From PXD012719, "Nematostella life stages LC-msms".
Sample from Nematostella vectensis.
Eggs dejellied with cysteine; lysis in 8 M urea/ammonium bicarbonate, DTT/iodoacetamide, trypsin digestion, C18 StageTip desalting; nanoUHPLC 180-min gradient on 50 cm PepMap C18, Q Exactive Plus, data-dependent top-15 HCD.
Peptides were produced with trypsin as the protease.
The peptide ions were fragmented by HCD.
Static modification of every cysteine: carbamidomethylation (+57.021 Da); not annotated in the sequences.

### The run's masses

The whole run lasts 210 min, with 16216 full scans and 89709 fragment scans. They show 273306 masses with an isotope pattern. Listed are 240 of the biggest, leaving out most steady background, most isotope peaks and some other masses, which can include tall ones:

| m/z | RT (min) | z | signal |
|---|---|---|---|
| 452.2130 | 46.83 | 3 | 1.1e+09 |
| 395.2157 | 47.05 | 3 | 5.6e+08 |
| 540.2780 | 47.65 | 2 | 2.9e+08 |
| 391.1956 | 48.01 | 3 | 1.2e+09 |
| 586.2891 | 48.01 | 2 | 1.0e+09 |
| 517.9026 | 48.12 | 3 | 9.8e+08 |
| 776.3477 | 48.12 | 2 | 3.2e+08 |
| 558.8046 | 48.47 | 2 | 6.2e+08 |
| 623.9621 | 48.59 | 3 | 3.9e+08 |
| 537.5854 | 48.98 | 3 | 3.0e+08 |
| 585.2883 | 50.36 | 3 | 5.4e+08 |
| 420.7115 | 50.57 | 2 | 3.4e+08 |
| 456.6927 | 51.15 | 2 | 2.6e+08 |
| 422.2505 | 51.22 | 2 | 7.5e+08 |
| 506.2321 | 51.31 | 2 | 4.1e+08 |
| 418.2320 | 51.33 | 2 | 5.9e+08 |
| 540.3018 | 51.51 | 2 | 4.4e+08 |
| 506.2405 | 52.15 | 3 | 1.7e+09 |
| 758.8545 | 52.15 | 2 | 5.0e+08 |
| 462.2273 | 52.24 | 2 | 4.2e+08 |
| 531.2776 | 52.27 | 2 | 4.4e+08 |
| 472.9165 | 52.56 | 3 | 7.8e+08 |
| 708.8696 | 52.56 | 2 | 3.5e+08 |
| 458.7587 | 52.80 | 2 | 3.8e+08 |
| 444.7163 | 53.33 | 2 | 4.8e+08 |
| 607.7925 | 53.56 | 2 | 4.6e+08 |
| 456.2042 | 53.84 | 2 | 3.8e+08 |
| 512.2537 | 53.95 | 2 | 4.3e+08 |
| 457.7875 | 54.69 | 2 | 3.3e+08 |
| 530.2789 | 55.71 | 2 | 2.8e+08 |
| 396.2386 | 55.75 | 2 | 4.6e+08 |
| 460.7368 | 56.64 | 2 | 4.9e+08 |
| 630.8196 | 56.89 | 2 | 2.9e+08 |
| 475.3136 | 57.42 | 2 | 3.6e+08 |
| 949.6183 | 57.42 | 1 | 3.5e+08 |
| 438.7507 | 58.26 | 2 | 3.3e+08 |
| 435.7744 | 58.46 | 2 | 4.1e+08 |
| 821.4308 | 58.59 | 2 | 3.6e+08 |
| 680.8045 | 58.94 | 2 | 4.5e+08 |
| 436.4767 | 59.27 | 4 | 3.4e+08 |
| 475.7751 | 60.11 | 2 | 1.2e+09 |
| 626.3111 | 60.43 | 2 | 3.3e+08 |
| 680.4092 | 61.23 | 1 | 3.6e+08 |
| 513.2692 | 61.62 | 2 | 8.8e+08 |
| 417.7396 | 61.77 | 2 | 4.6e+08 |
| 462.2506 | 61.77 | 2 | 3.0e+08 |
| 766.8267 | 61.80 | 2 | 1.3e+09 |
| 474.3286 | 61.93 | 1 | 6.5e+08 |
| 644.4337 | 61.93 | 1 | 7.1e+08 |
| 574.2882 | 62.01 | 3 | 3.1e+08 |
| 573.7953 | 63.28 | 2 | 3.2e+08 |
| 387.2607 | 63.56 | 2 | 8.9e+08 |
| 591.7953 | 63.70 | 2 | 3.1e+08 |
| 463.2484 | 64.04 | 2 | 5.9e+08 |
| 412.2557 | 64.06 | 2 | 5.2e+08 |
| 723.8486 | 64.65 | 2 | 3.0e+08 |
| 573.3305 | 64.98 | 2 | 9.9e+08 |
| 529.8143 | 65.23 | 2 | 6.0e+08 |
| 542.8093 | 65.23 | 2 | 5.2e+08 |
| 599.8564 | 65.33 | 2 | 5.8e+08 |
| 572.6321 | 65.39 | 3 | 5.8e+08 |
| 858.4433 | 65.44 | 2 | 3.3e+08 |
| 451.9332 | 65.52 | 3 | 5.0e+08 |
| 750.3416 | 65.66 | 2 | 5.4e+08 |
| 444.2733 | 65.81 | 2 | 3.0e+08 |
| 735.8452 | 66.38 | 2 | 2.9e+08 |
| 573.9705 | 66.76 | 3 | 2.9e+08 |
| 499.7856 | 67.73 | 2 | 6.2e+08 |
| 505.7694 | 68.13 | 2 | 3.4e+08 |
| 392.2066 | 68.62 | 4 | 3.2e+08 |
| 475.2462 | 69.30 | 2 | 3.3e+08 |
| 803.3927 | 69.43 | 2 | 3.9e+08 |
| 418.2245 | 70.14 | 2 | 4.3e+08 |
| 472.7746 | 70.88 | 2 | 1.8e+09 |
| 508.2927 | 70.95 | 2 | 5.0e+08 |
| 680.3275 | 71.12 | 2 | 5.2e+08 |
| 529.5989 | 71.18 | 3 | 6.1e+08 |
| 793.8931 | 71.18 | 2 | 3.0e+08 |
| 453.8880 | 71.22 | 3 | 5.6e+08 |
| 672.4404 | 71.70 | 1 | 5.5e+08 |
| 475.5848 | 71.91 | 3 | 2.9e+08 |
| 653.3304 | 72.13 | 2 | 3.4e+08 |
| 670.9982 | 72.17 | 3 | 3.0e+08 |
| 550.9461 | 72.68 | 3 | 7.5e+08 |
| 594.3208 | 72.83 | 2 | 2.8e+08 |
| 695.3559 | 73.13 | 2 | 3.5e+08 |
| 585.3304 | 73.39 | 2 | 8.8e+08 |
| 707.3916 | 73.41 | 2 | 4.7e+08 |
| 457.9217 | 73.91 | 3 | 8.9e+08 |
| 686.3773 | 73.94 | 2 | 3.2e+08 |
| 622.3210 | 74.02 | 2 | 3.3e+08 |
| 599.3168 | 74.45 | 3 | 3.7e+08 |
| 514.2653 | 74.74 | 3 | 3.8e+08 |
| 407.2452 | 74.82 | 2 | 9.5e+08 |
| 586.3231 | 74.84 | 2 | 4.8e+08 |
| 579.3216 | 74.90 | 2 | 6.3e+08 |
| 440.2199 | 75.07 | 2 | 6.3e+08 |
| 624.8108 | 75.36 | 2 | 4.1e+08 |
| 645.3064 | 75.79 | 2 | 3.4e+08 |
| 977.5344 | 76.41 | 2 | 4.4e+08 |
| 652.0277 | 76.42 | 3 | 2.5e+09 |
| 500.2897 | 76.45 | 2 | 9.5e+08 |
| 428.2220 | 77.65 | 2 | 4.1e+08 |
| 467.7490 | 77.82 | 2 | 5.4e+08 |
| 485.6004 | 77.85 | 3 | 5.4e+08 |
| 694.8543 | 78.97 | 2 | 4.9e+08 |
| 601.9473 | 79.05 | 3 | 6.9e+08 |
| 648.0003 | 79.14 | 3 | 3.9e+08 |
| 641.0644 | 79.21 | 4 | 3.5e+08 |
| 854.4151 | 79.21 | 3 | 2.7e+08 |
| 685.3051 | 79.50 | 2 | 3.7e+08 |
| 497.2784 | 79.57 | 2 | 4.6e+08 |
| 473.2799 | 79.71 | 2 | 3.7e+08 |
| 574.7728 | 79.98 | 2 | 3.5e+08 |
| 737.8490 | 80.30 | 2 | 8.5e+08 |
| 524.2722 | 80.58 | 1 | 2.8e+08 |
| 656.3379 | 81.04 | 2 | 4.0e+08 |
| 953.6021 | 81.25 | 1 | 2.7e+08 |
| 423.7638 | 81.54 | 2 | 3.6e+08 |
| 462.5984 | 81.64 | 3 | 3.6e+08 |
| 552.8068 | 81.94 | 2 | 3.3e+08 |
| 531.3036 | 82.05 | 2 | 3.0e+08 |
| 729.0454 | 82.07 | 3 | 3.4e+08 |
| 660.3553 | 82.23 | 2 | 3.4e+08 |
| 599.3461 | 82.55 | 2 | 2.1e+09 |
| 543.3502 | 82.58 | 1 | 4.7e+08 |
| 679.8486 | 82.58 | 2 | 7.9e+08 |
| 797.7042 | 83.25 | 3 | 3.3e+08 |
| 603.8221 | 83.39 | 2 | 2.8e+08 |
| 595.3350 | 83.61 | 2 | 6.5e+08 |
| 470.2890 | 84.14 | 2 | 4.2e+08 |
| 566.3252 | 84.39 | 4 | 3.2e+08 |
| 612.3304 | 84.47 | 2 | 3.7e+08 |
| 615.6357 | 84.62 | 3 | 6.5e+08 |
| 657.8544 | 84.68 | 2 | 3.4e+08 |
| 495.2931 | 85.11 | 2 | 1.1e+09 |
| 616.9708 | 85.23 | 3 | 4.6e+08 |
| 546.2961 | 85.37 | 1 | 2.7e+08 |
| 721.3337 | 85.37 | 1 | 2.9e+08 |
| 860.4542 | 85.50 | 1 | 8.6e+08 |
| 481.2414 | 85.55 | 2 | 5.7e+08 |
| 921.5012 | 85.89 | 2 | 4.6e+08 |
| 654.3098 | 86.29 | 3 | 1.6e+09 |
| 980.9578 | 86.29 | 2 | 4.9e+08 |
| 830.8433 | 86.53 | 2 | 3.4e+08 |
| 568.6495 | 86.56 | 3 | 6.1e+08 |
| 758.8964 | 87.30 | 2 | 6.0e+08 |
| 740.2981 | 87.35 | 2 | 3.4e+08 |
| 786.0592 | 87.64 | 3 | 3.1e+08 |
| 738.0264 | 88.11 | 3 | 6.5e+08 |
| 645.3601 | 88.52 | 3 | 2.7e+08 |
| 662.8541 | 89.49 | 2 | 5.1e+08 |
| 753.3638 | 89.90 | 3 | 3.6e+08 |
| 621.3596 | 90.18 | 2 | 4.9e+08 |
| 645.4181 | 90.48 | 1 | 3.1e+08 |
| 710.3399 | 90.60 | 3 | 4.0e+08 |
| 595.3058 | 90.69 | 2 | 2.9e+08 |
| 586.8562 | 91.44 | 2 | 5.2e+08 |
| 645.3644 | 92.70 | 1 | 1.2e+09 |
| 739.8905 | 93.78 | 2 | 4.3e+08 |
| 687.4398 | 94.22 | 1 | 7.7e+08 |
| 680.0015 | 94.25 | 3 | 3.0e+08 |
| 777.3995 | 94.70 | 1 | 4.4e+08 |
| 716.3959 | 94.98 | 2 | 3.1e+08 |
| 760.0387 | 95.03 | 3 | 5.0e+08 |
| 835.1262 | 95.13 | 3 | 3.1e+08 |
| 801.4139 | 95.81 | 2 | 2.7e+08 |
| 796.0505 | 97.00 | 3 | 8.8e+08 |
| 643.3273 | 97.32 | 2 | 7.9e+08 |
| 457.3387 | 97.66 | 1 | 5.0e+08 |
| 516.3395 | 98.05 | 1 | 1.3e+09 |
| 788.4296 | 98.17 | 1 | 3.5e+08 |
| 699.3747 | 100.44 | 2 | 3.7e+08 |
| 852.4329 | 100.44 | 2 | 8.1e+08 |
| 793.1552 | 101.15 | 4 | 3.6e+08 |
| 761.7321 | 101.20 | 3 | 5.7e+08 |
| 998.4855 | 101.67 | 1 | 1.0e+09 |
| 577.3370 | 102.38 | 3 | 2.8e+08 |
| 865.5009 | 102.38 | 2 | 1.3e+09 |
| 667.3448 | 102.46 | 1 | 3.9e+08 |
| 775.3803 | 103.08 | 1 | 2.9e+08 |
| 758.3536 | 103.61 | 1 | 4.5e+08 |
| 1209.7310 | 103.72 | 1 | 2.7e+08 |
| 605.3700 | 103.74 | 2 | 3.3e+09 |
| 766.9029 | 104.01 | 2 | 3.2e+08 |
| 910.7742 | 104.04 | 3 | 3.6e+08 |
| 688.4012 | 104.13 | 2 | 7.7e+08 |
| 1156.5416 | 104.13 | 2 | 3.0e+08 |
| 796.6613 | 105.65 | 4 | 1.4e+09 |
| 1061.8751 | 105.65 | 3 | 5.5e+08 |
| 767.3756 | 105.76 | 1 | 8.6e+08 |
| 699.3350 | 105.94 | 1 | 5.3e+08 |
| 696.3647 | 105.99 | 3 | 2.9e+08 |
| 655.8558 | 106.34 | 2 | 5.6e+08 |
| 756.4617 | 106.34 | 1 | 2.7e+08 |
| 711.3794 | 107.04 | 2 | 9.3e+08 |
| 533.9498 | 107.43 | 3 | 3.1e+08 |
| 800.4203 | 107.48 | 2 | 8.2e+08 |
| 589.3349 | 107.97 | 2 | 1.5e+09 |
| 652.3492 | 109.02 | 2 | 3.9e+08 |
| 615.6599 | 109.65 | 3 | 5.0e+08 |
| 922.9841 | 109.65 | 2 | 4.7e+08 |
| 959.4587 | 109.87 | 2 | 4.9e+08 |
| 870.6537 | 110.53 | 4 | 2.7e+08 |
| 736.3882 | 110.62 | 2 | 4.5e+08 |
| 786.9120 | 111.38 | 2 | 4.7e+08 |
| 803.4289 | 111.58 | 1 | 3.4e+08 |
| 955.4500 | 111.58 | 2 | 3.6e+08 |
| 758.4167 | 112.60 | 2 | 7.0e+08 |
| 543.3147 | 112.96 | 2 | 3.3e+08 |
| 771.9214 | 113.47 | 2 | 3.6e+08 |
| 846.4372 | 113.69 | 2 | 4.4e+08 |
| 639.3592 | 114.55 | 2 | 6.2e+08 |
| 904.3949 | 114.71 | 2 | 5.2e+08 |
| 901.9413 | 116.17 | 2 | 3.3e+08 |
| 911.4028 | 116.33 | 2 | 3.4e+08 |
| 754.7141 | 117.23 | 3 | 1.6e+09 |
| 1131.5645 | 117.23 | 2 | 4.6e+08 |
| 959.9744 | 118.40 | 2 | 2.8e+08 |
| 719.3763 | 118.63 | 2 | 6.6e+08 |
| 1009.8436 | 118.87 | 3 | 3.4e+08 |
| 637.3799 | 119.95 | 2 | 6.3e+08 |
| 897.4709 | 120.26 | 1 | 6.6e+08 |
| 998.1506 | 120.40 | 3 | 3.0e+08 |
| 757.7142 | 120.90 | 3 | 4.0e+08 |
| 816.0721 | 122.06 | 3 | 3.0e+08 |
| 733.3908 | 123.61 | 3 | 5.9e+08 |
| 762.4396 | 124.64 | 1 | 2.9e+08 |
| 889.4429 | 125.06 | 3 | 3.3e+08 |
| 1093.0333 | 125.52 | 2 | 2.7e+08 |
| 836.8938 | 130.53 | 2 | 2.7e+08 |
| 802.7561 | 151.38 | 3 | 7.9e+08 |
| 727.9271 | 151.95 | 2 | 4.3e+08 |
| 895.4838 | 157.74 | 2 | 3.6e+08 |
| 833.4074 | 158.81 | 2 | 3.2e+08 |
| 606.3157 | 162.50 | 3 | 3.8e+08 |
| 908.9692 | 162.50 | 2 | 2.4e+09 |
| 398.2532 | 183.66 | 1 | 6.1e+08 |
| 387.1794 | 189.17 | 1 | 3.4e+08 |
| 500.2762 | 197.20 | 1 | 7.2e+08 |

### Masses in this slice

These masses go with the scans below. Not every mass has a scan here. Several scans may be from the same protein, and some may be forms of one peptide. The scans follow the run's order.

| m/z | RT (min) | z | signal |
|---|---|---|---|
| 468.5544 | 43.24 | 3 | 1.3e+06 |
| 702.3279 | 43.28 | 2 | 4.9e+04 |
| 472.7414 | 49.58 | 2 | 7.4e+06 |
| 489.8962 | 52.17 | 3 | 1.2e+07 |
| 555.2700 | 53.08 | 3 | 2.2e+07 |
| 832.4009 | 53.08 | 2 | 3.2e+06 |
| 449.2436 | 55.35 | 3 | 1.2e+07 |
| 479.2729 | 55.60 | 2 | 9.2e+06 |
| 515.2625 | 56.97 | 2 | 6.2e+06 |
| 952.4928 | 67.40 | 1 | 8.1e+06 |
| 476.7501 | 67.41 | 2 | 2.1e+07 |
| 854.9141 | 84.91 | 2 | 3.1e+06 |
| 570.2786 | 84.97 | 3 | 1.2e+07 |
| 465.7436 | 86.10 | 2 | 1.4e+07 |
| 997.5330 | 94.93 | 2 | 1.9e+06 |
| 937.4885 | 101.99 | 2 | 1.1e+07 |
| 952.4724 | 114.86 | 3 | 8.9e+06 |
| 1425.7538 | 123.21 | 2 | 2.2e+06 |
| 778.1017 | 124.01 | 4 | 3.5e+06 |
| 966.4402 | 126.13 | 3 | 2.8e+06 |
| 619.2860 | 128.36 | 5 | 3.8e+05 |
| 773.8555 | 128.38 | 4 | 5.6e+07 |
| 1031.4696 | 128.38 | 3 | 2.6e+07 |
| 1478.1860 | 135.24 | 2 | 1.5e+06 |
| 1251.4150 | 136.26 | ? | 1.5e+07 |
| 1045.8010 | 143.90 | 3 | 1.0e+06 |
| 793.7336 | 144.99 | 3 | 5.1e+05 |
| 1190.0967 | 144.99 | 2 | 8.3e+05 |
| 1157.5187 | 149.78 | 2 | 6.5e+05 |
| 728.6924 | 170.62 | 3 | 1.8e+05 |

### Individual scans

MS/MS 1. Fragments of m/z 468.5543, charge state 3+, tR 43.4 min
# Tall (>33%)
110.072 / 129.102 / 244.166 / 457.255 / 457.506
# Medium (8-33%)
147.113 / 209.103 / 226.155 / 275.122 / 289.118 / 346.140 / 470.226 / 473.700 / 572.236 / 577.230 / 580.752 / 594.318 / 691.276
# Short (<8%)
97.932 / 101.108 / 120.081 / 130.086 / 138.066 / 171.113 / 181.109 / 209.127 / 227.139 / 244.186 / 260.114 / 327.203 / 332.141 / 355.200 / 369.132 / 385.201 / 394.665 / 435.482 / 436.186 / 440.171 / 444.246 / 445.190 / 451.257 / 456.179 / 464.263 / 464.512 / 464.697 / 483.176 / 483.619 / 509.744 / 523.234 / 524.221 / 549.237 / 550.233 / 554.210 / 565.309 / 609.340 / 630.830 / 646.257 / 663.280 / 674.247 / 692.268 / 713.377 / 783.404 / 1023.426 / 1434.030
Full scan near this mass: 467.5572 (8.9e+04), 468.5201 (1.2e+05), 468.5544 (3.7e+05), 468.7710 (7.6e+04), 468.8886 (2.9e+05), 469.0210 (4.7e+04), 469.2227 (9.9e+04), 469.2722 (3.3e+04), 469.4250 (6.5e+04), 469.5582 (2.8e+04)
Suggested sequence: HACAHNPTGVDPK
Assignment confidence: 0.99
Protein: Aspartate aminotransferase (NEMVEDRAFT_v1g86861, A7RMR5)
Annotated peaks: 101.108 -> imm. K, 110.072 -> imm. H, 129.102 -> y1-18, 130.086 -> y1-17, 147.113 -> y1, 181.109 -> a2, 209.103 -> b2, 226.155 -> y2-18, 227.139 -> y2-17, 244.166 -> y2, 289.118 -> b5^2, 346.140 -> b6^2, 355.200 -> int PTGV, 369.132 -> b3, 394.665 -> b7^2, 436.186 -> b8-18^2, 440.171 -> b4, 445.190 -> b8^2, 464.697 -> b9-18^2, 470.226 -> int PTGVD, 473.700 -> b9^2, 483.176 -> int CAHN, 509.744 -> y10-17^2, 523.234 -> b10^2, 549.237 -> a5, 572.236 -> b11-17^2, 577.230 -> b5, 580.752 -> b11^2, 663.280 -> a6, 674.247 -> b6-17, 691.276 -> b6, 713.377 -> y7

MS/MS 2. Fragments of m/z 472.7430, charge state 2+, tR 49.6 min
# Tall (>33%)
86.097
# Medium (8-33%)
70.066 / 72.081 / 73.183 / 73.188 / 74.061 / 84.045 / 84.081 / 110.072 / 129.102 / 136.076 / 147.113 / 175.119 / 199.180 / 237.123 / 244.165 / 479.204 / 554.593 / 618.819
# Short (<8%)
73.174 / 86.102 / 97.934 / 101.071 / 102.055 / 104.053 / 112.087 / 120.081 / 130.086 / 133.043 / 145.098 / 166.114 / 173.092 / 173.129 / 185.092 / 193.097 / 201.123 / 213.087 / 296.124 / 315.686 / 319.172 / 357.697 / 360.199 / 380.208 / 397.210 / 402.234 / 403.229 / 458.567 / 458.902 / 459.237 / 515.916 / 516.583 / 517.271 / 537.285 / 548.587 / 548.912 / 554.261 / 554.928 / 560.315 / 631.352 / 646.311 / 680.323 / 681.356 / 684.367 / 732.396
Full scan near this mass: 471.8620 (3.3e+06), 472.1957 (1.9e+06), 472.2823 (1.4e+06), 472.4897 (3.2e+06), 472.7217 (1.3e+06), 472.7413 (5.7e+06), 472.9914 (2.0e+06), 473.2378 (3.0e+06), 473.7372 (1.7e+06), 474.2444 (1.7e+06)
Suggested sequence: DPTASIGQR
Assignment confidence: 0.75
Protein: Metalloendopeptidase (NEMVEDRAFT_v1g172519, A7SNJ4), if the peptide is right
Annotated peaks: 70.066 -> imm. P, 74.061 -> imm. T, 84.045 -> imm. Q-17, 86.097 -> imm. L/I, 101.071 -> imm. Q, 112.087 -> imm. R-17, 175.119 -> y1, 185.092 -> a2, 213.087 -> b2, 296.124 -> b3-18, 357.697 -> y7-18^2, 360.199 -> y3, 560.315 -> y5, 631.352 -> y6, 732.396 -> y7

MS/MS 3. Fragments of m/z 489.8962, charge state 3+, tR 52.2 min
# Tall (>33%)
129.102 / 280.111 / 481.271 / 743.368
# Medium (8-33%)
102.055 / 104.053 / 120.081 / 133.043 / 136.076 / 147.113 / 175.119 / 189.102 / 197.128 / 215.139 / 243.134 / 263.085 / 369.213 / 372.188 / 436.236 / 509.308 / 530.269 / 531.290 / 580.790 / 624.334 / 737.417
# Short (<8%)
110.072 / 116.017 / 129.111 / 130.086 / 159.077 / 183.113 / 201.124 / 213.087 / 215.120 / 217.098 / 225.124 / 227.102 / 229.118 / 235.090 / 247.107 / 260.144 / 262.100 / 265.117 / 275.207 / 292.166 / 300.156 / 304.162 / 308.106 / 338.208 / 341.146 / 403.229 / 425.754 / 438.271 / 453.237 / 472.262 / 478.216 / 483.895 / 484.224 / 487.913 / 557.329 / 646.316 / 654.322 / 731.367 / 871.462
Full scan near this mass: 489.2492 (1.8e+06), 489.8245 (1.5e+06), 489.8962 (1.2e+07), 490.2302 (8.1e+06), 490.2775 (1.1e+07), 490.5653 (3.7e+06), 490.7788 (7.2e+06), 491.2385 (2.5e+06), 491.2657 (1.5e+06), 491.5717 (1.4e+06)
Suggested sequence: CFTGMKPDQVER
Assignment confidence: 0.99
Protein: Aspartate aminotransferase (NEMVEDRAFT_v1g86861, A7RMR5)
Annotated peaks: 102.055 -> imm. E, 104.053 -> imm. M, 120.081 -> imm. F, 133.043 -> a1, 159.077 -> int TG, 175.119 -> y1, 201.124 -> int VE-28, 213.087 -> int PD, 229.118 -> int VE, 260.144 -> int MK, 280.111 -> a2, 304.162 -> y2, 308.106 -> b2, 341.146 -> int PDQ, 372.188 -> y6^2, 403.229 -> y3, 436.236 -> y7^2, 483.895 -> prec-18^3, 484.224 -> prec-17^3, 530.269 -> y9^2, 531.290 -> y4, 580.790 -> y10^2, 646.316 -> y5, 654.322 -> y11^2, 743.368 -> y6, 871.462 -> y7

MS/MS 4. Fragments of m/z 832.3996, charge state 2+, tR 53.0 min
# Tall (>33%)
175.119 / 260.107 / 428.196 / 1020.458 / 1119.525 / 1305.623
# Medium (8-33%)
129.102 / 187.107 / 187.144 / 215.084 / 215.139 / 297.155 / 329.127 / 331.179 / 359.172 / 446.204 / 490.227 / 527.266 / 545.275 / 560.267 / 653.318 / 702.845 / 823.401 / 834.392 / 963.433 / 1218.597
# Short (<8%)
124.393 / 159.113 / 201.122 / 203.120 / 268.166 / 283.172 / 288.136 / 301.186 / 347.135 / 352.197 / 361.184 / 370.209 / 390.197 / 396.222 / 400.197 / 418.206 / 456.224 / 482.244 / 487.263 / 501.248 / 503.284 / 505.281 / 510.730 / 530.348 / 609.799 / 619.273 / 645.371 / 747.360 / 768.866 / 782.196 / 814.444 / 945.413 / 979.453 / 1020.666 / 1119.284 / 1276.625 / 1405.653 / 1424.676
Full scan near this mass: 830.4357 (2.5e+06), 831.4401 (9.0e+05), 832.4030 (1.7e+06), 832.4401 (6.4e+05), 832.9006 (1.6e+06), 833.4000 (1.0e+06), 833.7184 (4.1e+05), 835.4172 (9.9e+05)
Suggested sequence: AGMVSVVGESKEEADR
Assignment confidence: 0.99
Protein: Aspartate aminotransferase (NEMVEDRAFT_v1g86861, A7RMR5)
Annotated peaks: 159.113 -> int VS-28, 175.119 -> y1, 187.107 -> int VS, 260.107 -> b3, 288.136 -> int GMV, 331.179 -> a4, 359.172 -> b4, 361.184 -> y3, 428.196 -> b5-18, 446.204 -> b5, 490.227 -> y4, 510.730 -> y9^2, 527.266 -> b6-18, 545.275 -> b6, 560.267 -> y10^2, 609.799 -> y11^2, 619.273 -> y5, 653.318 -> y12^2, 702.845 -> y13^2, 747.360 -> y6, 823.401 -> prec-18^2, 834.392 -> y7, 945.413 -> y8-18, 963.433 -> y8, 1020.458 -> y9, 1119.525 -> y10, 1218.597 -> y11, 1305.623 -> y12

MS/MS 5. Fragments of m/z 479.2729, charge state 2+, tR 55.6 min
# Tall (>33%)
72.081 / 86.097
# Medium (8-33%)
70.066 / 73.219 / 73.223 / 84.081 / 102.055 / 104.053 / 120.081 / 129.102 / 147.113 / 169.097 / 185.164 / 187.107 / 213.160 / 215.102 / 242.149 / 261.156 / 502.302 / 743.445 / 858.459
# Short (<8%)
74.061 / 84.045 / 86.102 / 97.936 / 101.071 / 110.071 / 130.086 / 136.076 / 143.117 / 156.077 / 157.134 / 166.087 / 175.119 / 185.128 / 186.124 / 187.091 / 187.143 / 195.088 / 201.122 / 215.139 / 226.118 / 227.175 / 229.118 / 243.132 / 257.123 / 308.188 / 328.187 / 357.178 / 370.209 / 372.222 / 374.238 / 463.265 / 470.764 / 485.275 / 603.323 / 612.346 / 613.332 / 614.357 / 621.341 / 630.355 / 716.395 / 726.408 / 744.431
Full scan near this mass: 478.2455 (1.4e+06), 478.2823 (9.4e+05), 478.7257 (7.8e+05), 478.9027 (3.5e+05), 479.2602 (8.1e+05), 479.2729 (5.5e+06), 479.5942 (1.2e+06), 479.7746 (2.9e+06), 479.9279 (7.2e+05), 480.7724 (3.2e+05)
Suggested sequence: VDLQQLNK
Assignment confidence: 0.99
Protein: Metalloendopeptidase (NEMVEDRAFT_v1g172519, A7SNJ4)
Annotated peaks: 72.081 -> imm. V, 84.045 -> imm. Q-17, 84.081 -> imm. K-17, 86.097 -> imm. L/I, 101.071 -> imm. Q, 129.102 -> y1-18, 130.086 -> y1-17, 147.113 -> y1, 187.107 -> a2, 201.122 -> int DL-28, 215.102 -> b2, 229.118 -> int DL, 242.149 -> int LQ, 257.123 -> int QQ, 261.156 -> y2, 328.187 -> b3, 357.178 -> int DLQ, 370.209 -> int LQQ, 372.222 -> y6^2, 374.238 -> y3, 470.764 -> prec-17^2, 485.275 -> y4-17, 502.302 -> y4, 613.332 -> y5-17, 630.355 -> y5, 726.408 -> y6-17, 743.445 -> y6, 858.459 -> y7

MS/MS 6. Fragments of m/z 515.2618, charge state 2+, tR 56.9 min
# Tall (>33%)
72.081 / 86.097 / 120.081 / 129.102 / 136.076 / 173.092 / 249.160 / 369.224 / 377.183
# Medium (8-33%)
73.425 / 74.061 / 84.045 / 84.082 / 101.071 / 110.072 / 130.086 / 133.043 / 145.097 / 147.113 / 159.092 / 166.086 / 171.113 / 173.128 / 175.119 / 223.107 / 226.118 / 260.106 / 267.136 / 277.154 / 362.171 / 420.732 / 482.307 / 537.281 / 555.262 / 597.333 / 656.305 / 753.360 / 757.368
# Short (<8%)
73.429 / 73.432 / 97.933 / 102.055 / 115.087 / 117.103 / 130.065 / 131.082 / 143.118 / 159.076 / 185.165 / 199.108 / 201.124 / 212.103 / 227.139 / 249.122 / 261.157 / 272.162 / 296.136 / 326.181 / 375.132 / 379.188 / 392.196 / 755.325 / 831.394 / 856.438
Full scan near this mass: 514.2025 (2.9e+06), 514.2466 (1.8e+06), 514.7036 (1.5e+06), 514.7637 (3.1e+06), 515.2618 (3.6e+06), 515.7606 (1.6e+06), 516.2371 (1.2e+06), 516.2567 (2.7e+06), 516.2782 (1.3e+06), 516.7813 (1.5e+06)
Suggested sequence: LYPTYMNK
Assignment confidence: 0.85
Protein: Metalloendopeptidase (NEMVEDRAFT_v1g172519, A7SNJ4)
Annotated peaks: 74.061 -> imm. T, 84.082 -> imm. K-17, 86.097 -> imm. L/I, 129.102 -> y1-18, 130.086 -> y1-17, 136.076 -> imm. Y, 147.113 -> y1, 249.160 -> a2, 261.157 -> y2, 277.154 -> b2, 362.171 -> int YPT, 377.183 -> y6^2, 392.196 -> y3, 555.262 -> y4, 656.305 -> y5, 753.360 -> y6

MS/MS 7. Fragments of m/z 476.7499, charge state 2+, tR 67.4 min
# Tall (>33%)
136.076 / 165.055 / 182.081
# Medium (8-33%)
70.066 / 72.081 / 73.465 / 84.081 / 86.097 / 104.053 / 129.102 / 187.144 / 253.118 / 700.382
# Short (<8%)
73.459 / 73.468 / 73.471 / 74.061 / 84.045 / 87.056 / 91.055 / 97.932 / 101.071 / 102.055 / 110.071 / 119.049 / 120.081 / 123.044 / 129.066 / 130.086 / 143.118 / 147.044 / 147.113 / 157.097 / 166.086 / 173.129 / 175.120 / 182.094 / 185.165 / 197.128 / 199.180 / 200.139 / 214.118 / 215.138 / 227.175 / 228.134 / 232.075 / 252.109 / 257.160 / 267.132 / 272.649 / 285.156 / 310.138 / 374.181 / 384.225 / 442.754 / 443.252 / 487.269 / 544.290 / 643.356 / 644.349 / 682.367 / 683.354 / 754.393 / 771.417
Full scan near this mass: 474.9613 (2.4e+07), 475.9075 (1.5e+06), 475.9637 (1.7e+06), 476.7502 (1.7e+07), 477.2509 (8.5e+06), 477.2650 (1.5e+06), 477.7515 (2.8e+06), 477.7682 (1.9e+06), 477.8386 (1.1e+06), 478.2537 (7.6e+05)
Suggested sequence: KMNLGVGAY
Assignment confidence: 0.99
Protein: Aspartate aminotransferase (NEMVEDRAFT_v1g86861, A7RMR5)
Annotated peaks: 72.081 -> imm. V, 84.081 -> imm. K-17, 86.097 -> imm. L/I, 87.056 -> imm. N, 101.071 -> int GA-28, 104.053 -> imm. M, 129.066 -> int GA, 129.102 -> int GV-28, 136.076 -> imm. Y, 157.097 -> int GV, 182.081 -> y1, 200.139 -> int NL-28, 214.118 -> int GVG, 228.134 -> int NL, 253.118 -> y2, 272.649 -> b5^2, 285.156 -> int NLG, 310.138 -> y3, 374.181 -> b3, 384.225 -> int NLGV, 487.269 -> b4, 544.290 -> b5, 643.356 -> b6, 682.367 -> b7-18, 683.354 -> b7-17, 700.382 -> b7, 754.393 -> b8-17, 771.417 -> b8

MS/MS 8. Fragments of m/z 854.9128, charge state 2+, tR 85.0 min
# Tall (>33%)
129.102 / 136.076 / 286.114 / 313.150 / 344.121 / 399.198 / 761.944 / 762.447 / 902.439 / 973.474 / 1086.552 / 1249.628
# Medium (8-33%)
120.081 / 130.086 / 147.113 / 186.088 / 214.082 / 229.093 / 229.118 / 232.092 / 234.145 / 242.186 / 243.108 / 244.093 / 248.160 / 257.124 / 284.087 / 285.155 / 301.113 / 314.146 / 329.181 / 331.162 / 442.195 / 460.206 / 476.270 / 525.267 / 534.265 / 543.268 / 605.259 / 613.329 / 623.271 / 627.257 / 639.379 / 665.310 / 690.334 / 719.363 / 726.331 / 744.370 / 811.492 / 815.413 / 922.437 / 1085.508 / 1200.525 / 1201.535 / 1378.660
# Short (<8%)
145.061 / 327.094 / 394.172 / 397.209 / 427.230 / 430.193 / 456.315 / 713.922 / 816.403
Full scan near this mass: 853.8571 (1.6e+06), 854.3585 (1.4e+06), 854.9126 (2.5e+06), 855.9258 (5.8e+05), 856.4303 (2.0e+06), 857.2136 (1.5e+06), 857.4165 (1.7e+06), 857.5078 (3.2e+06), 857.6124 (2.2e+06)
Suggested sequence: SGSVEYLASAMHEVTK
Assignment confidence: 0.99
Protein: Aspartate aminotransferase (NEMVEDRAFT_v1g86861, A7RMR5)
Annotated peaks: 129.102 -> y1-18, 130.086 -> y1-17, 136.076 -> imm. Y, 145.061 -> b2, 147.113 -> y1, 214.082 -> b3-18, 229.118 -> int VE, 232.092 -> b3, 248.160 -> y2, 313.150 -> b4-18, 331.162 -> b4, 442.195 -> b5-18, 460.206 -> b5, 476.270 -> y4, 605.259 -> b6-18, 613.329 -> y5, 623.271 -> b6, 744.370 -> y6, 815.413 -> y7, 902.439 -> y8, 973.474 -> y9, 1086.552 -> y10, 1249.628 -> y11, 1378.660 -> y12

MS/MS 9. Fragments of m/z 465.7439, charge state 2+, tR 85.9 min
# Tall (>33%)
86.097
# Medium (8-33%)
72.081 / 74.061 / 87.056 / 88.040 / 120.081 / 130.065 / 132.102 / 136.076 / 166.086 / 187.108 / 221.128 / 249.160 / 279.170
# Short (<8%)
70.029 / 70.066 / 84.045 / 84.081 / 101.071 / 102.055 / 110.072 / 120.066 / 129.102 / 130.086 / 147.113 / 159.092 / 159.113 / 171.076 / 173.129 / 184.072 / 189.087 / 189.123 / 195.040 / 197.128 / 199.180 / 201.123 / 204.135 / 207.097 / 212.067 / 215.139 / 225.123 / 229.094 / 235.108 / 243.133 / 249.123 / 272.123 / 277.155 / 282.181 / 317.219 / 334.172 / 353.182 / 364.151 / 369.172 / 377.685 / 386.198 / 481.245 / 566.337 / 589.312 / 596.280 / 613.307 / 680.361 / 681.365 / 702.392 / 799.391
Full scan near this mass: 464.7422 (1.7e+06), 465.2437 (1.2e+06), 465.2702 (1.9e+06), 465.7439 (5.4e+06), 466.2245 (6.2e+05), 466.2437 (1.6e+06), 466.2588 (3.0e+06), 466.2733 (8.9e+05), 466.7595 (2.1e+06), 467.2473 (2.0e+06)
Suggested sequence: NNLRDWL
Assignment confidence: 0.50
Protein: Large ribosomal subunit protein eL22 (NEMVEDRAFT_v1g124889, A7SNH4), if the peptide is right
Annotated peaks: 86.097 -> imm. L/I, 87.056 -> a1, 88.040 -> imm. D, 132.102 -> y1, 159.092 -> imm. W, 212.067 -> b2-17, 229.094 -> b2, 589.312 -> y4, 596.280 -> b5-17, 613.307 -> b5, 702.392 -> y5, 799.391 -> b6

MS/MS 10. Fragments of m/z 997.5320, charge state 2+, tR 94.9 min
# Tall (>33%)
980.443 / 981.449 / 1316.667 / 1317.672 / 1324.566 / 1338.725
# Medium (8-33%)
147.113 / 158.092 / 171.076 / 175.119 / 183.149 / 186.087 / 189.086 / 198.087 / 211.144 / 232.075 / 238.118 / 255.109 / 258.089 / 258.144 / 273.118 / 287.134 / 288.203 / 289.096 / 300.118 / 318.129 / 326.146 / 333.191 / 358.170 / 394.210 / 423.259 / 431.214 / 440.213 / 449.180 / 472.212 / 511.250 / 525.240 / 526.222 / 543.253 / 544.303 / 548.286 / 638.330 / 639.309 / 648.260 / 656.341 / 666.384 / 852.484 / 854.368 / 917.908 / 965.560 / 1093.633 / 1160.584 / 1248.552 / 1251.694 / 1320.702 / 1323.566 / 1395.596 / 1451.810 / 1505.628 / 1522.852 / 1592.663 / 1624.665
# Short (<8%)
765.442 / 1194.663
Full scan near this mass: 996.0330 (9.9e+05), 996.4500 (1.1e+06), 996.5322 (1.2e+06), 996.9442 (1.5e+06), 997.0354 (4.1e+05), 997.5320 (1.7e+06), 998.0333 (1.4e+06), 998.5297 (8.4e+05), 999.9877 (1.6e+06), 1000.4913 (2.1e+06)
Suggested sequence: NASAQAISGTGALSVGSVYLK
Assignment confidence: 0.99
Protein: Aspartate aminotransferase (NEMVEDRAFT_v1g86861, A7RMR5)
Annotated peaks: 147.113 -> y1, 158.092 -> a2, 186.087 -> b2, 255.109 -> b3-18, 258.144 -> int ISG, 273.118 -> b3, 287.134 -> int SAQ, 326.146 -> b4-18, 358.170 -> int ASAQ, 423.259 -> y3, 472.212 -> b5, 525.240 -> b6-18, 526.222 -> b6-17, 543.253 -> b6, 638.330 -> b7-18, 639.309 -> b7-17, 656.341 -> b7, 666.384 -> y6, 765.442 -> y7, 852.484 -> y8, 965.560 -> y9, 1093.633 -> y11, 1194.663 -> y12, 1251.694 -> y13, 1320.702 -> y14-18, 1338.725 -> y14, 1451.810 -> y15, 1522.852 -> y16

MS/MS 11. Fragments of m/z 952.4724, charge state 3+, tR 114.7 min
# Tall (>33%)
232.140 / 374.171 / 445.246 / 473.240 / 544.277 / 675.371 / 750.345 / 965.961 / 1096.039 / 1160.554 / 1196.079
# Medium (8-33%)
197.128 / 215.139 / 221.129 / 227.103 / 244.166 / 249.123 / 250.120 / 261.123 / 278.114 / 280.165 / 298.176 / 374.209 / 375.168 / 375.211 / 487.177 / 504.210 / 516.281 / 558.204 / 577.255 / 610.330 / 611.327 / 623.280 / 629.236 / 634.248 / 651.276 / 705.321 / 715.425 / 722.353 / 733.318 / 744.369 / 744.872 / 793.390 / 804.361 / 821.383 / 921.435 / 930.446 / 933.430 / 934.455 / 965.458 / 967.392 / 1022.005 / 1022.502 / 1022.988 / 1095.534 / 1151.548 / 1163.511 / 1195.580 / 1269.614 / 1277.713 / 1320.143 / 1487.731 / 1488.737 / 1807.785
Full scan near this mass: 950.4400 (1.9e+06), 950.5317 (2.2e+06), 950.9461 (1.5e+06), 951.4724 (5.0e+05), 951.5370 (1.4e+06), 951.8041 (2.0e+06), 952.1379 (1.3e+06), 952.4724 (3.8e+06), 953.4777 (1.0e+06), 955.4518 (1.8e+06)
Suggested sequence: unknown

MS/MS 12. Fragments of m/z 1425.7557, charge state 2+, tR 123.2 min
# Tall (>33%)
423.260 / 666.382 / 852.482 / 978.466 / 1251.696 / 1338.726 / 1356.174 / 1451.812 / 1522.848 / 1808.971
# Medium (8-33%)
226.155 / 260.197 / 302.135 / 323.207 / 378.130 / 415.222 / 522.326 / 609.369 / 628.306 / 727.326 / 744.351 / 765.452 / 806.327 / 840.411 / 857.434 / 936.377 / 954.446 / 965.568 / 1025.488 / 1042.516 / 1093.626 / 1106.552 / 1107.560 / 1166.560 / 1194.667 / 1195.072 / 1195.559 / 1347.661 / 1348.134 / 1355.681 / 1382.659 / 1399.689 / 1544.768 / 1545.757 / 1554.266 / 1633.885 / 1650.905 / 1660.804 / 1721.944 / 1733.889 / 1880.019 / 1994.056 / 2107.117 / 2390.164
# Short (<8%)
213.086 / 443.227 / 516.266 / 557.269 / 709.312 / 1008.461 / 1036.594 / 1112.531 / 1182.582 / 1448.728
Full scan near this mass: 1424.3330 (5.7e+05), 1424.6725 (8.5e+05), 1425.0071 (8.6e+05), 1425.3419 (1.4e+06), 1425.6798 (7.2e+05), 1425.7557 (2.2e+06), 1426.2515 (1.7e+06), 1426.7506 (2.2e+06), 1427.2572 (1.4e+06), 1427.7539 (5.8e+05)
Against scan 10, this peptide measures about 856.45 Da heavier. Shared peaks include scan 10's y8, y9, y11, y12, y13, y14, y15 and y16. Shifted by that mass: that scan's b2 to 1042.516 (b10 here), b6 to 1399.689 (b14 here).
Suggested sequence: SDVITNNLNASAQAISGTGALSVGSVYLK
Assignment confidence: 0.90
Protein: Aspartate aminotransferase (NEMVEDRAFT_v1g86861, A7RMR5)
Annotated peaks: 260.197 -> y2, 302.135 -> b3, 415.222 -> b4, 423.260 -> y3, 443.227 -> int ITNN, 516.266 -> b5, 522.326 -> y4, 666.382 -> y6, 727.326 -> b7-17, 744.351 -> b7, 765.452 -> y7, 840.411 -> b8-17, 852.482 -> y8, 857.434 -> b8, 954.446 -> b9-17, 965.568 -> y9, 1025.488 -> b10-17, 1042.516 -> b10, 1093.626 -> y11, 1112.531 -> b11-17, 1182.582 -> b12-18, 1194.667 -> y12, 1251.696 -> y13, 1338.726 -> y14, 1382.659 -> b14-17, 1399.689 -> b14, 1451.812 -> y15, 1522.848 -> y16, 1633.885 -> y17-17, 1650.905 -> y17, 1721.944 -> y18, 1808.971 -> y19, 1880.019 -> y20, 1994.056 -> y21

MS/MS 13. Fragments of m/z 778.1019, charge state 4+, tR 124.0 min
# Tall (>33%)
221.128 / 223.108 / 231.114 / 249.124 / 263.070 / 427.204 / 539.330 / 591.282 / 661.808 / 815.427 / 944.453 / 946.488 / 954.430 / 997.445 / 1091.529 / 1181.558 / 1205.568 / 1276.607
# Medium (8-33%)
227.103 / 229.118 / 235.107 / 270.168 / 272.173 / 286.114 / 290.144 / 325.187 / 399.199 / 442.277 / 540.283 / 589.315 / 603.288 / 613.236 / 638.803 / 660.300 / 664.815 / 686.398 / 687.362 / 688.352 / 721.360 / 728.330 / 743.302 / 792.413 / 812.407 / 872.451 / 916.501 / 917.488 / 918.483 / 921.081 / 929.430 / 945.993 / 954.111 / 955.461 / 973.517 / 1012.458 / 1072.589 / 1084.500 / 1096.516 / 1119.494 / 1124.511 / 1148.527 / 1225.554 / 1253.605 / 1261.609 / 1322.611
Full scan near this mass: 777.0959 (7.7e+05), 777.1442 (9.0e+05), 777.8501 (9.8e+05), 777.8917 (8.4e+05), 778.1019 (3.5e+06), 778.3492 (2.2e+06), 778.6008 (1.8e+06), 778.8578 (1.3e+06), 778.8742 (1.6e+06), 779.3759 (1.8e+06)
Suggested sequence: FTVDCTHPVEDGIM[+15.9949]DVANFEQFLHDR with an M+1 precursor
Assignment confidence: 0.90
Competing matches: FTVDCTHP[+15.9949]VEDGIMDVANFEQFLHDR with an M+1 precursor - 0.10
The site of the modification is ambiguous.
Protein: Large ribosomal subunit protein eL22 (NEMVEDRAFT_v1g124889, A7SNH4)
Annotated peaks under the best match: 221.128 -> a2, 231.114 -> b2-18, 249.124 -> b2, 290.144 -> y2, 399.199 -> y6-18^2, 427.204 -> y3, 540.283 -> y4, 603.288 -> y9^2, 638.803 -> y10^2, 687.362 -> y5, 688.352 -> y11^2, 815.427 -> y6, 921.081 -> y23^3, 944.453 -> y7, 954.111 -> y24^3, 1091.529 -> y8, 1124.511 -> y19^2, 1205.568 -> y9, 1276.607 -> y10

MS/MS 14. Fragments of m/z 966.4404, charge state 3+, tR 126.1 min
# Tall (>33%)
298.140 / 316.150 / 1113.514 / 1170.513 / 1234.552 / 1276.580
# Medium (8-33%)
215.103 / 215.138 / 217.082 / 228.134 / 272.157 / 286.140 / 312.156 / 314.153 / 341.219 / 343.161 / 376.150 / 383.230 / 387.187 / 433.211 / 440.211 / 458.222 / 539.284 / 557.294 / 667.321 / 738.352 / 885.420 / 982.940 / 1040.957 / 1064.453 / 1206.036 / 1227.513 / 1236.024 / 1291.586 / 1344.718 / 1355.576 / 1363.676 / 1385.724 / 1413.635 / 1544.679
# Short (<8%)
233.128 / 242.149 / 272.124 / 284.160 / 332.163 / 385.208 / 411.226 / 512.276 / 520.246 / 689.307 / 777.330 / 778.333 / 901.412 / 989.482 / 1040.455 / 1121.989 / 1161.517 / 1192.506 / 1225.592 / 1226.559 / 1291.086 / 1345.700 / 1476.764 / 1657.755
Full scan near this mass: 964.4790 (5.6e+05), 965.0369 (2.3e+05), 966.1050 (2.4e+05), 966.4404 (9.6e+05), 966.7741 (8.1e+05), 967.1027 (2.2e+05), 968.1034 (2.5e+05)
Suggested sequence: VDTLGAPYDYGSIMHYPMFAFSSNGR with an M+1 precursor
Assignment confidence: 0.99
Protein: Metalloendopeptidase (NEMVEDRAFT_v1g172519, A7SNJ4)
Annotated peaks: 215.103 -> b2, 215.138 -> int TL, 217.082 -> int DT, 242.149 -> int LGA, 298.140 -> b3-18, 314.153 -> int SIM-18, 316.150 -> b3, 332.163 -> int SIM, 376.150 -> int PYD, 387.187 -> int DTLG, 411.226 -> b4-18, 433.211 -> y4, 520.246 -> y5, 539.284 -> b6-18, 557.294 -> b6, 667.321 -> y6, 738.352 -> y7, 885.420 -> y8, 901.412 -> y16^2, 982.940 -> y17^2, 1040.455 -> y18^2, 1040.957 -> y18^2 iso1, 1113.514 -> y10, 1121.989 -> y19^2, 1161.517 -> y20-18^2, 1170.513 -> y20^2, 1206.036 -> y21^2, 1234.552 -> y22^2, 1276.580 -> y11, 1291.086 -> y23^2, 1291.586 -> y23^2 iso1, 1413.635 -> y12, 1544.679 -> y13, 1657.755 -> y14

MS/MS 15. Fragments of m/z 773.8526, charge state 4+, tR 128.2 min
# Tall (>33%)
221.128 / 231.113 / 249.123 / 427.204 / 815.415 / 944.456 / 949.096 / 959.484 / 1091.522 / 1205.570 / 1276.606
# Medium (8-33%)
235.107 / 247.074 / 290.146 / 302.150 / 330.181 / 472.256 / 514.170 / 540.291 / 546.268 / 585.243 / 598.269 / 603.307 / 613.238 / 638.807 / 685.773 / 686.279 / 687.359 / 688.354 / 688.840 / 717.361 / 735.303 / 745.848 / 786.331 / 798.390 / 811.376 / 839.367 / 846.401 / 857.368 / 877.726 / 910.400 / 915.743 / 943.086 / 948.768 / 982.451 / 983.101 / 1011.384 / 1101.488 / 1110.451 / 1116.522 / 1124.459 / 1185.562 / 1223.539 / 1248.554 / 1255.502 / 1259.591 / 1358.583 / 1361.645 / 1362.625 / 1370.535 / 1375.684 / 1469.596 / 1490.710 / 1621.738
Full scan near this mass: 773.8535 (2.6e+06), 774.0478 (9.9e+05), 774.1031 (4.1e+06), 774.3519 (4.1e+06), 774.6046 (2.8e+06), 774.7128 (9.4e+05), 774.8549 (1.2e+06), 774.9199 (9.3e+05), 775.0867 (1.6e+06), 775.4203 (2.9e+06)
Suggested sequence: FTVDCTHPVEDGIMDVANFEQFLHDR
Assignment confidence: 0.99
Protein: Large ribosomal subunit protein eL22 (NEMVEDRAFT_v1g124889, A7SNH4)
Annotated peaks: 221.128 -> a2, 231.113 -> b2-18, 247.074 -> int MD, 249.123 -> b2, 290.146 -> y2, 330.181 -> b3-18, 427.204 -> y3, 514.170 -> int DCTH, 540.291 -> y4, 546.268 -> y8^2, 638.807 -> y10^2, 687.359 -> y5, 688.354 -> y11^2, 745.848 -> y12^2, 798.390 -> y6-17, 811.376 -> y13^2, 815.415 -> y6, 915.743 -> y23^3, 944.456 -> y7, 948.768 -> y24^3, 949.096 -> y24^3 iso1, 982.451 -> y25^3, 1091.522 -> y8, 1116.522 -> y19^2, 1205.570 -> y9, 1259.591 -> y10-17, 1276.606 -> y10, 1358.583 -> b12, 1375.684 -> y11, 1490.710 -> y12, 1621.738 -> y13

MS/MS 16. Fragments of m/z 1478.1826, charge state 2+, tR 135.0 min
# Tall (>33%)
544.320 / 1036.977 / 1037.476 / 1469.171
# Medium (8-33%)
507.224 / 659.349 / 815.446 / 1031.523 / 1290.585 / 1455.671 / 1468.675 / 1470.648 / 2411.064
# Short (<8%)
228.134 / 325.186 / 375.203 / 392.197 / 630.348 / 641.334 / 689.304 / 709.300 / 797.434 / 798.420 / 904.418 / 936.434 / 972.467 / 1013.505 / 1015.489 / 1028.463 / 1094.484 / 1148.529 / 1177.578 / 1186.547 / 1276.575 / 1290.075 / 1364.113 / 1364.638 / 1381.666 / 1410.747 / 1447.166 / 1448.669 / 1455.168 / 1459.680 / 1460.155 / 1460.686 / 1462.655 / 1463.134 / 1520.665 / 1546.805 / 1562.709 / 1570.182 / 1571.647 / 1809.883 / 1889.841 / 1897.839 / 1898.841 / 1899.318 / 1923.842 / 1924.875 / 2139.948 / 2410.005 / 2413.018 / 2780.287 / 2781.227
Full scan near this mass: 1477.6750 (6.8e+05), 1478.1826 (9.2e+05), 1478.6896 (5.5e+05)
Suggested sequence: NLFPFFDMAYQGFATGDTDRDAQAVR with an M+2 precursor
Assignment confidence: 0.55
Competing matches: NLFPFFDMAYQ[+0.9840]GFATGDTDRDAQAVR with an M+1 precursor - 0.35
Deamidation and a 13C precursor both add about 1 Da.
Protein: Aspartate aminotransferase (NEMVEDRAFT_v1g86861, A7RMR5)
Annotated peaks under the best match: 228.134 -> b2, 375.203 -> b3, 392.197 -> int FPF, 507.224 -> int PFFD, 544.320 -> y5, 641.334 -> y6-18, 659.349 -> y6, 709.300 -> int PFFDMA, 797.434 -> y7-18, 798.420 -> y7-17, 815.446 -> y7, 1013.505 -> y9-18, 1028.463 -> y19-17^2, 1031.523 -> y9, 1036.977 -> y19^2, 1037.476 -> y19^2 iso1, 1094.484 -> y20^2, 1186.547 -> y11-17, 1290.075 -> y23^2, 1290.585 -> y23^2 iso1, 1468.675 -> prec-17^2, 1469.171 -> prec-17^2 iso1, 1562.709 -> y15-17, 1924.875 -> y18-17

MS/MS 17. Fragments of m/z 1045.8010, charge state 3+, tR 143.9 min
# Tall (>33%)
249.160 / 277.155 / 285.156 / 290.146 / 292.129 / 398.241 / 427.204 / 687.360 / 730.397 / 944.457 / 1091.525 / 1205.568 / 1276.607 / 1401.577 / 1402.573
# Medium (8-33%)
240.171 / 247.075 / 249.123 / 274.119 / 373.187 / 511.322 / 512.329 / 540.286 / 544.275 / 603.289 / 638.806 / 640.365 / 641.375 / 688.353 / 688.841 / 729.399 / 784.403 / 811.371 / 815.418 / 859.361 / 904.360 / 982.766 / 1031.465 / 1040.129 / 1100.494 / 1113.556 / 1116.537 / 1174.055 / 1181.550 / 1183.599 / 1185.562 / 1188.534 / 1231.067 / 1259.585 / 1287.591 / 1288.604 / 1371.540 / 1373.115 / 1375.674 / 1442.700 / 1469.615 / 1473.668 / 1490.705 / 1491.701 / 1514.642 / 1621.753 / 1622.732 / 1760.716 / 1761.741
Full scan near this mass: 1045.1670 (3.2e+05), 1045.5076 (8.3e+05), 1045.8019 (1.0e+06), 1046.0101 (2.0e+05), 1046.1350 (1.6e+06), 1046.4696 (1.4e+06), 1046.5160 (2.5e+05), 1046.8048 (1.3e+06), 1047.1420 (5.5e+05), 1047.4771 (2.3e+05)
Compared with scan 15, the neutral mass is about 43.00 Da heavier. The peaks in common include that scan's y9, y10, y10^2, y11, y12, y13, y13^2 and y19^2. Shifted by that mass: scan 15's b2 to 292.129, b12 to 1401.577.
Suggested sequence: [+43.0058]-FTVDCTHPVEDGIMDVANFEQFLHDR
Assignment confidence: 0.80
Protein: Large ribosomal subunit protein eL22 (NEMVEDRAFT_v1g124889, A7SNH4), if the peptide is right
Annotated peaks: 247.075 -> int MD, 274.119 -> b2-18, 285.156 -> int VAN, 290.146 -> y2, 292.129 -> b2, 373.187 -> b3-18, 427.204 -> y3, 540.286 -> y4, 603.289 -> y9^2, 638.806 -> y10^2, 687.360 -> y5, 811.371 -> y13^2, 815.418 -> y6, 904.360 -> b7, 944.457 -> y7, 1040.129 -> prec-17^3, 1091.525 -> y8, 1100.494 -> b9, 1116.537 -> y19^2, 1188.534 -> y9-17, 1205.568 -> y9, 1259.585 -> y10-17, 1276.607 -> y10, 1373.115 -> y23^2, 1375.674 -> y11, 1401.577 -> b12, 1402.573 -> b12 iso1, 1473.668 -> y12-17, 1490.705 -> y12, 1491.701 -> y12 iso1, 1514.642 -> b13, 1621.753 -> y13, 1760.716 -> b15

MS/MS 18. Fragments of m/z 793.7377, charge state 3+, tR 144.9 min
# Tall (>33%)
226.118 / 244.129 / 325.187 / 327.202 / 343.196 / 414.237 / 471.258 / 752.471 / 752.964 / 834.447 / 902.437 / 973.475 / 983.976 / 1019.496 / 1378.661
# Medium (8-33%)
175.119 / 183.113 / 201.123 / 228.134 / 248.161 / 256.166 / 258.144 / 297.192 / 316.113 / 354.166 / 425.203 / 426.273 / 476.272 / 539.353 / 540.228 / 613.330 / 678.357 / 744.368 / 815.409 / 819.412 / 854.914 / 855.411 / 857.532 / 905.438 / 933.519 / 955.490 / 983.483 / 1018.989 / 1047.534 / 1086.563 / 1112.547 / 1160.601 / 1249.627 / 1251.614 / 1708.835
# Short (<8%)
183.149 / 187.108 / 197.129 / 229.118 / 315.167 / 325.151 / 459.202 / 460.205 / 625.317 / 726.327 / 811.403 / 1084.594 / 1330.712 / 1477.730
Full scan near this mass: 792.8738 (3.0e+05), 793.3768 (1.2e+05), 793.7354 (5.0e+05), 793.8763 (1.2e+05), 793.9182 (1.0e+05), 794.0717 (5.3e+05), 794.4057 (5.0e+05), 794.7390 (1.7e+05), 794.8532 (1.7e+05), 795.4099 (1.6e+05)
Against scan 8, the neutral mass is about 670.38 Da heavier. Shared peaks include scan 8's y5, y6, y7, y8, y9, y10, y11 and y12.
Suggested sequence: [+43.0058]-ISVAGVTSGSVEYLASAMHEVTK
Assignment confidence: 0.90
Protein: Aspartate aminotransferase (NEMVEDRAFT_v1g86861, A7RMR5)
Annotated peaks: 183.113 -> int VT-18, 187.108 -> int SV, 201.123 -> int VT, 226.118 -> b2-18, 228.134 -> int VAG, 229.118 -> int VE, 244.129 -> b2, 248.161 -> y2, 258.144 -> int SVA, 315.167 -> int SVAG, 325.187 -> b3-18, 327.202 -> int VAGV, 343.196 -> b3, 414.237 -> b4, 471.258 -> b5, 476.272 -> y4, 613.330 -> y5, 625.317 -> y11^2, 744.368 -> y6, 811.403 -> y15^2, 815.409 -> y7, 854.914 -> y16^2, 855.411 -> y16^2 iso1, 902.437 -> y8, 905.438 -> y17^2, 973.475 -> y9, 983.483 -> y19^2, 983.976 -> y19^2 iso1, 1018.989 -> y20^2, 1019.496 -> y20^2 iso1, 1086.563 -> y10, 1112.547 -> b12-18, 1249.627 -> y11, 1378.661 -> y12, 1708.835 -> y16

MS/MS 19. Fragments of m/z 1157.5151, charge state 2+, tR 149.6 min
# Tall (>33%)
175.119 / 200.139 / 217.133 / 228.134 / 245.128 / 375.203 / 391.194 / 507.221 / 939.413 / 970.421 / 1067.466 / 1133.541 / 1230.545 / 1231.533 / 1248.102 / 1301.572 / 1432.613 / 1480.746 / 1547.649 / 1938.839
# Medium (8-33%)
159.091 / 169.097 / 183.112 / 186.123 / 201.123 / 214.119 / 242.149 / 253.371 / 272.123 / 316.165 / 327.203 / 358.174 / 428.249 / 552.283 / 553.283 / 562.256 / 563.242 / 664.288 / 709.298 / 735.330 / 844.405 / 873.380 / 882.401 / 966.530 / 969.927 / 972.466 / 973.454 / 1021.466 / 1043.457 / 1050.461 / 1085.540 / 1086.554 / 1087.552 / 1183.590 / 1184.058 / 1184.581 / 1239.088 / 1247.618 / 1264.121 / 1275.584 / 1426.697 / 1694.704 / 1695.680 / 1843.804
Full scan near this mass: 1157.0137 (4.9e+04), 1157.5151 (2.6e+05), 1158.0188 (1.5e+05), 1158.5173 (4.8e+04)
Suggested sequence: NLFPFFDMAYQGFATGDTDR with an M+1 precursor
Assignment confidence: 0.99
Protein: Aspartate aminotransferase (NEMVEDRAFT_v1g86861, A7RMR5)
Annotated peaks: 175.119 -> y1, 200.139 -> a2, 217.133 -> int FP-28, 228.134 -> b2, 245.128 -> int FP, 358.174 -> b3-17, 375.203 -> b3, 391.194 -> y3, 507.221 -> int PFFD, 563.242 -> y5, 664.288 -> y6, 709.298 -> int PFFDMA, 735.330 -> y7, 882.401 -> y8, 939.413 -> y9, 969.927 -> y17^2, 970.421 -> y17^2 iso1, 1043.457 -> y18^2, 1050.461 -> y10-17, 1067.466 -> y10, 1230.545 -> y11, 1301.572 -> y12, 1432.613 -> y13, 1547.649 -> y14, 1694.704 -> y15, 1938.839 -> y17

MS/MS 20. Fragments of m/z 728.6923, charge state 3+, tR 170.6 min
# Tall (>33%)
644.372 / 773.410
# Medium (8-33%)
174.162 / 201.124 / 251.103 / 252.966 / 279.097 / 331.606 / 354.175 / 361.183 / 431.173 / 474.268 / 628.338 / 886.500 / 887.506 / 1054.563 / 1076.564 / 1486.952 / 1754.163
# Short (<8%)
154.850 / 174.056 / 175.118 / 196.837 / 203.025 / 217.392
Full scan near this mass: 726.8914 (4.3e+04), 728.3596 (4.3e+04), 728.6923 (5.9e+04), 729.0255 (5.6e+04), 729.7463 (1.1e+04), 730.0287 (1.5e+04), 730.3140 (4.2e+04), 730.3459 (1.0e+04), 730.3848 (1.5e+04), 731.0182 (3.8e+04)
Suggested sequence: no peptide assigned

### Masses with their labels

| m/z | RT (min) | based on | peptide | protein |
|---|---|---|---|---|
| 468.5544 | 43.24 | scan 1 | HACAHNPTGVDPK | Aspartate aminotransferase (A7RMR5) |
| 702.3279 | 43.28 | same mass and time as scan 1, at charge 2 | HACAHNPTGVDPK | Aspartate aminotransferase (A7RMR5) |
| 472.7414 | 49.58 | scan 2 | DPTASIGQR (uncertain) | Metalloendopeptidase (A7SNJ4), if the peptide is right |
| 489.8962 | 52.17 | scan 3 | CFTGMKPDQVER | Aspartate aminotransferase (A7RMR5) |
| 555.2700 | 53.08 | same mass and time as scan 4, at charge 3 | AGMVSVVGESKEEADR | Aspartate aminotransferase (A7RMR5) |
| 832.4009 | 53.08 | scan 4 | AGMVSVVGESKEEADR | Aspartate aminotransferase (A7RMR5) |
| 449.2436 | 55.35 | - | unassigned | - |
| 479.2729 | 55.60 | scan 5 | VDLQQLNK | Metalloendopeptidase (A7SNJ4) |
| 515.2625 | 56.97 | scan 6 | LYPTYMNK | Metalloendopeptidase (A7SNJ4) |
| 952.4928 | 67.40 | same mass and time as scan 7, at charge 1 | KMNLGVGAY | Aspartate aminotransferase (A7RMR5) |
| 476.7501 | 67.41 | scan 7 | KMNLGVGAY | Aspartate aminotransferase (A7RMR5) |
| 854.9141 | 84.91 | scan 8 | SGSVEYLASAMHEVTK | Aspartate aminotransferase (A7RMR5) |
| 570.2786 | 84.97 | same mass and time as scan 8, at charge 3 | SGSVEYLASAMHEVTK | Aspartate aminotransferase (A7RMR5) |
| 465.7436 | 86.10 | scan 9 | NNLRDWL (only a guess) | Large ribosomal subunit protein eL22 (A7SNH4), if the peptide is right |
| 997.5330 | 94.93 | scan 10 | NASAQAISGTGALSVGSVYLK | Aspartate aminotransferase (A7RMR5) |
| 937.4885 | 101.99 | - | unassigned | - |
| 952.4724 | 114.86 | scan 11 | unassigned | - |
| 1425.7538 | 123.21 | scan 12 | SDVITNNLNASAQAISGTGALSVGSVYLK | Aspartate aminotransferase (A7RMR5) |
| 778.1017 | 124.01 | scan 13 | FTVDCTHPVEDGIM[+15.9949]DVANFEQFLHDR with an M+1 precursor (site uncertain) | Large ribosomal subunit protein eL22 (A7SNH4) |
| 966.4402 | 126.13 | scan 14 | VDTLGAPYDYGSIMHYPMFAFSSNGR with an M+1 precursor | Metalloendopeptidase (A7SNJ4) |
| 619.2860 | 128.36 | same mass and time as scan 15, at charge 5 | FTVDCTHPVEDGIMDVANFEQFLHDR | Large ribosomal subunit protein eL22 (A7SNH4) |
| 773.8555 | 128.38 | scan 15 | FTVDCTHPVEDGIMDVANFEQFLHDR | Large ribosomal subunit protein eL22 (A7SNH4) |
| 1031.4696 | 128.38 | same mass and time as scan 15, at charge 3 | FTVDCTHPVEDGIMDVANFEQFLHDR | Large ribosomal subunit protein eL22 (A7SNH4) |
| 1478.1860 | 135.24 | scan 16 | NLFPFFDMAYQGFATGDTDRDAQAVR with an M+2 precursor (uncertain) | Aspartate aminotransferase (A7RMR5) |
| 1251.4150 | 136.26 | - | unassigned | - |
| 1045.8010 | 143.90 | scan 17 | [+43.0058]-FTVDCTHPVEDGIMDVANFEQFLHDR (uncertain) | Large ribosomal subunit protein eL22 (A7SNH4), if the peptide is right |
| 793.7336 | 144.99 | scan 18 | [+43.0058]-ISVAGVTSGSVEYLASAMHEVTK | Aspartate aminotransferase (A7RMR5) |
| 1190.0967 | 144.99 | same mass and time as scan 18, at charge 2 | [+43.0058]-ISVAGVTSGSVEYLASAMHEVTK | Aspartate aminotransferase (A7RMR5) |
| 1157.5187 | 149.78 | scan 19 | NLFPFFDMAYQGFATGDTDR with an M+1 precursor | Aspartate aminotransferase (A7RMR5) |
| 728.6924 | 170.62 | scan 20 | unassigned | - |

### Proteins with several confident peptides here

- Scans 1, 3, 4, 7, 8, 10, 12, 16, 18 and 19: 10 peptides of Aspartate aminotransferase (NEMVEDRAFT_v1g86861, A7RMR5). These scans cover residues 37-45, 93-121, 185-197, 212-237, 263-278, 357-368 and 383-405 of its 405 residues.
- Scans 5, 6 and 14: 3 peptides of Metalloendopeptidase (NEMVEDRAFT_v1g172519, A7SNJ4). These scans cover residues 158-183, 204-211 and 251-258 of its 267 residues. Scan 2 may belong here too.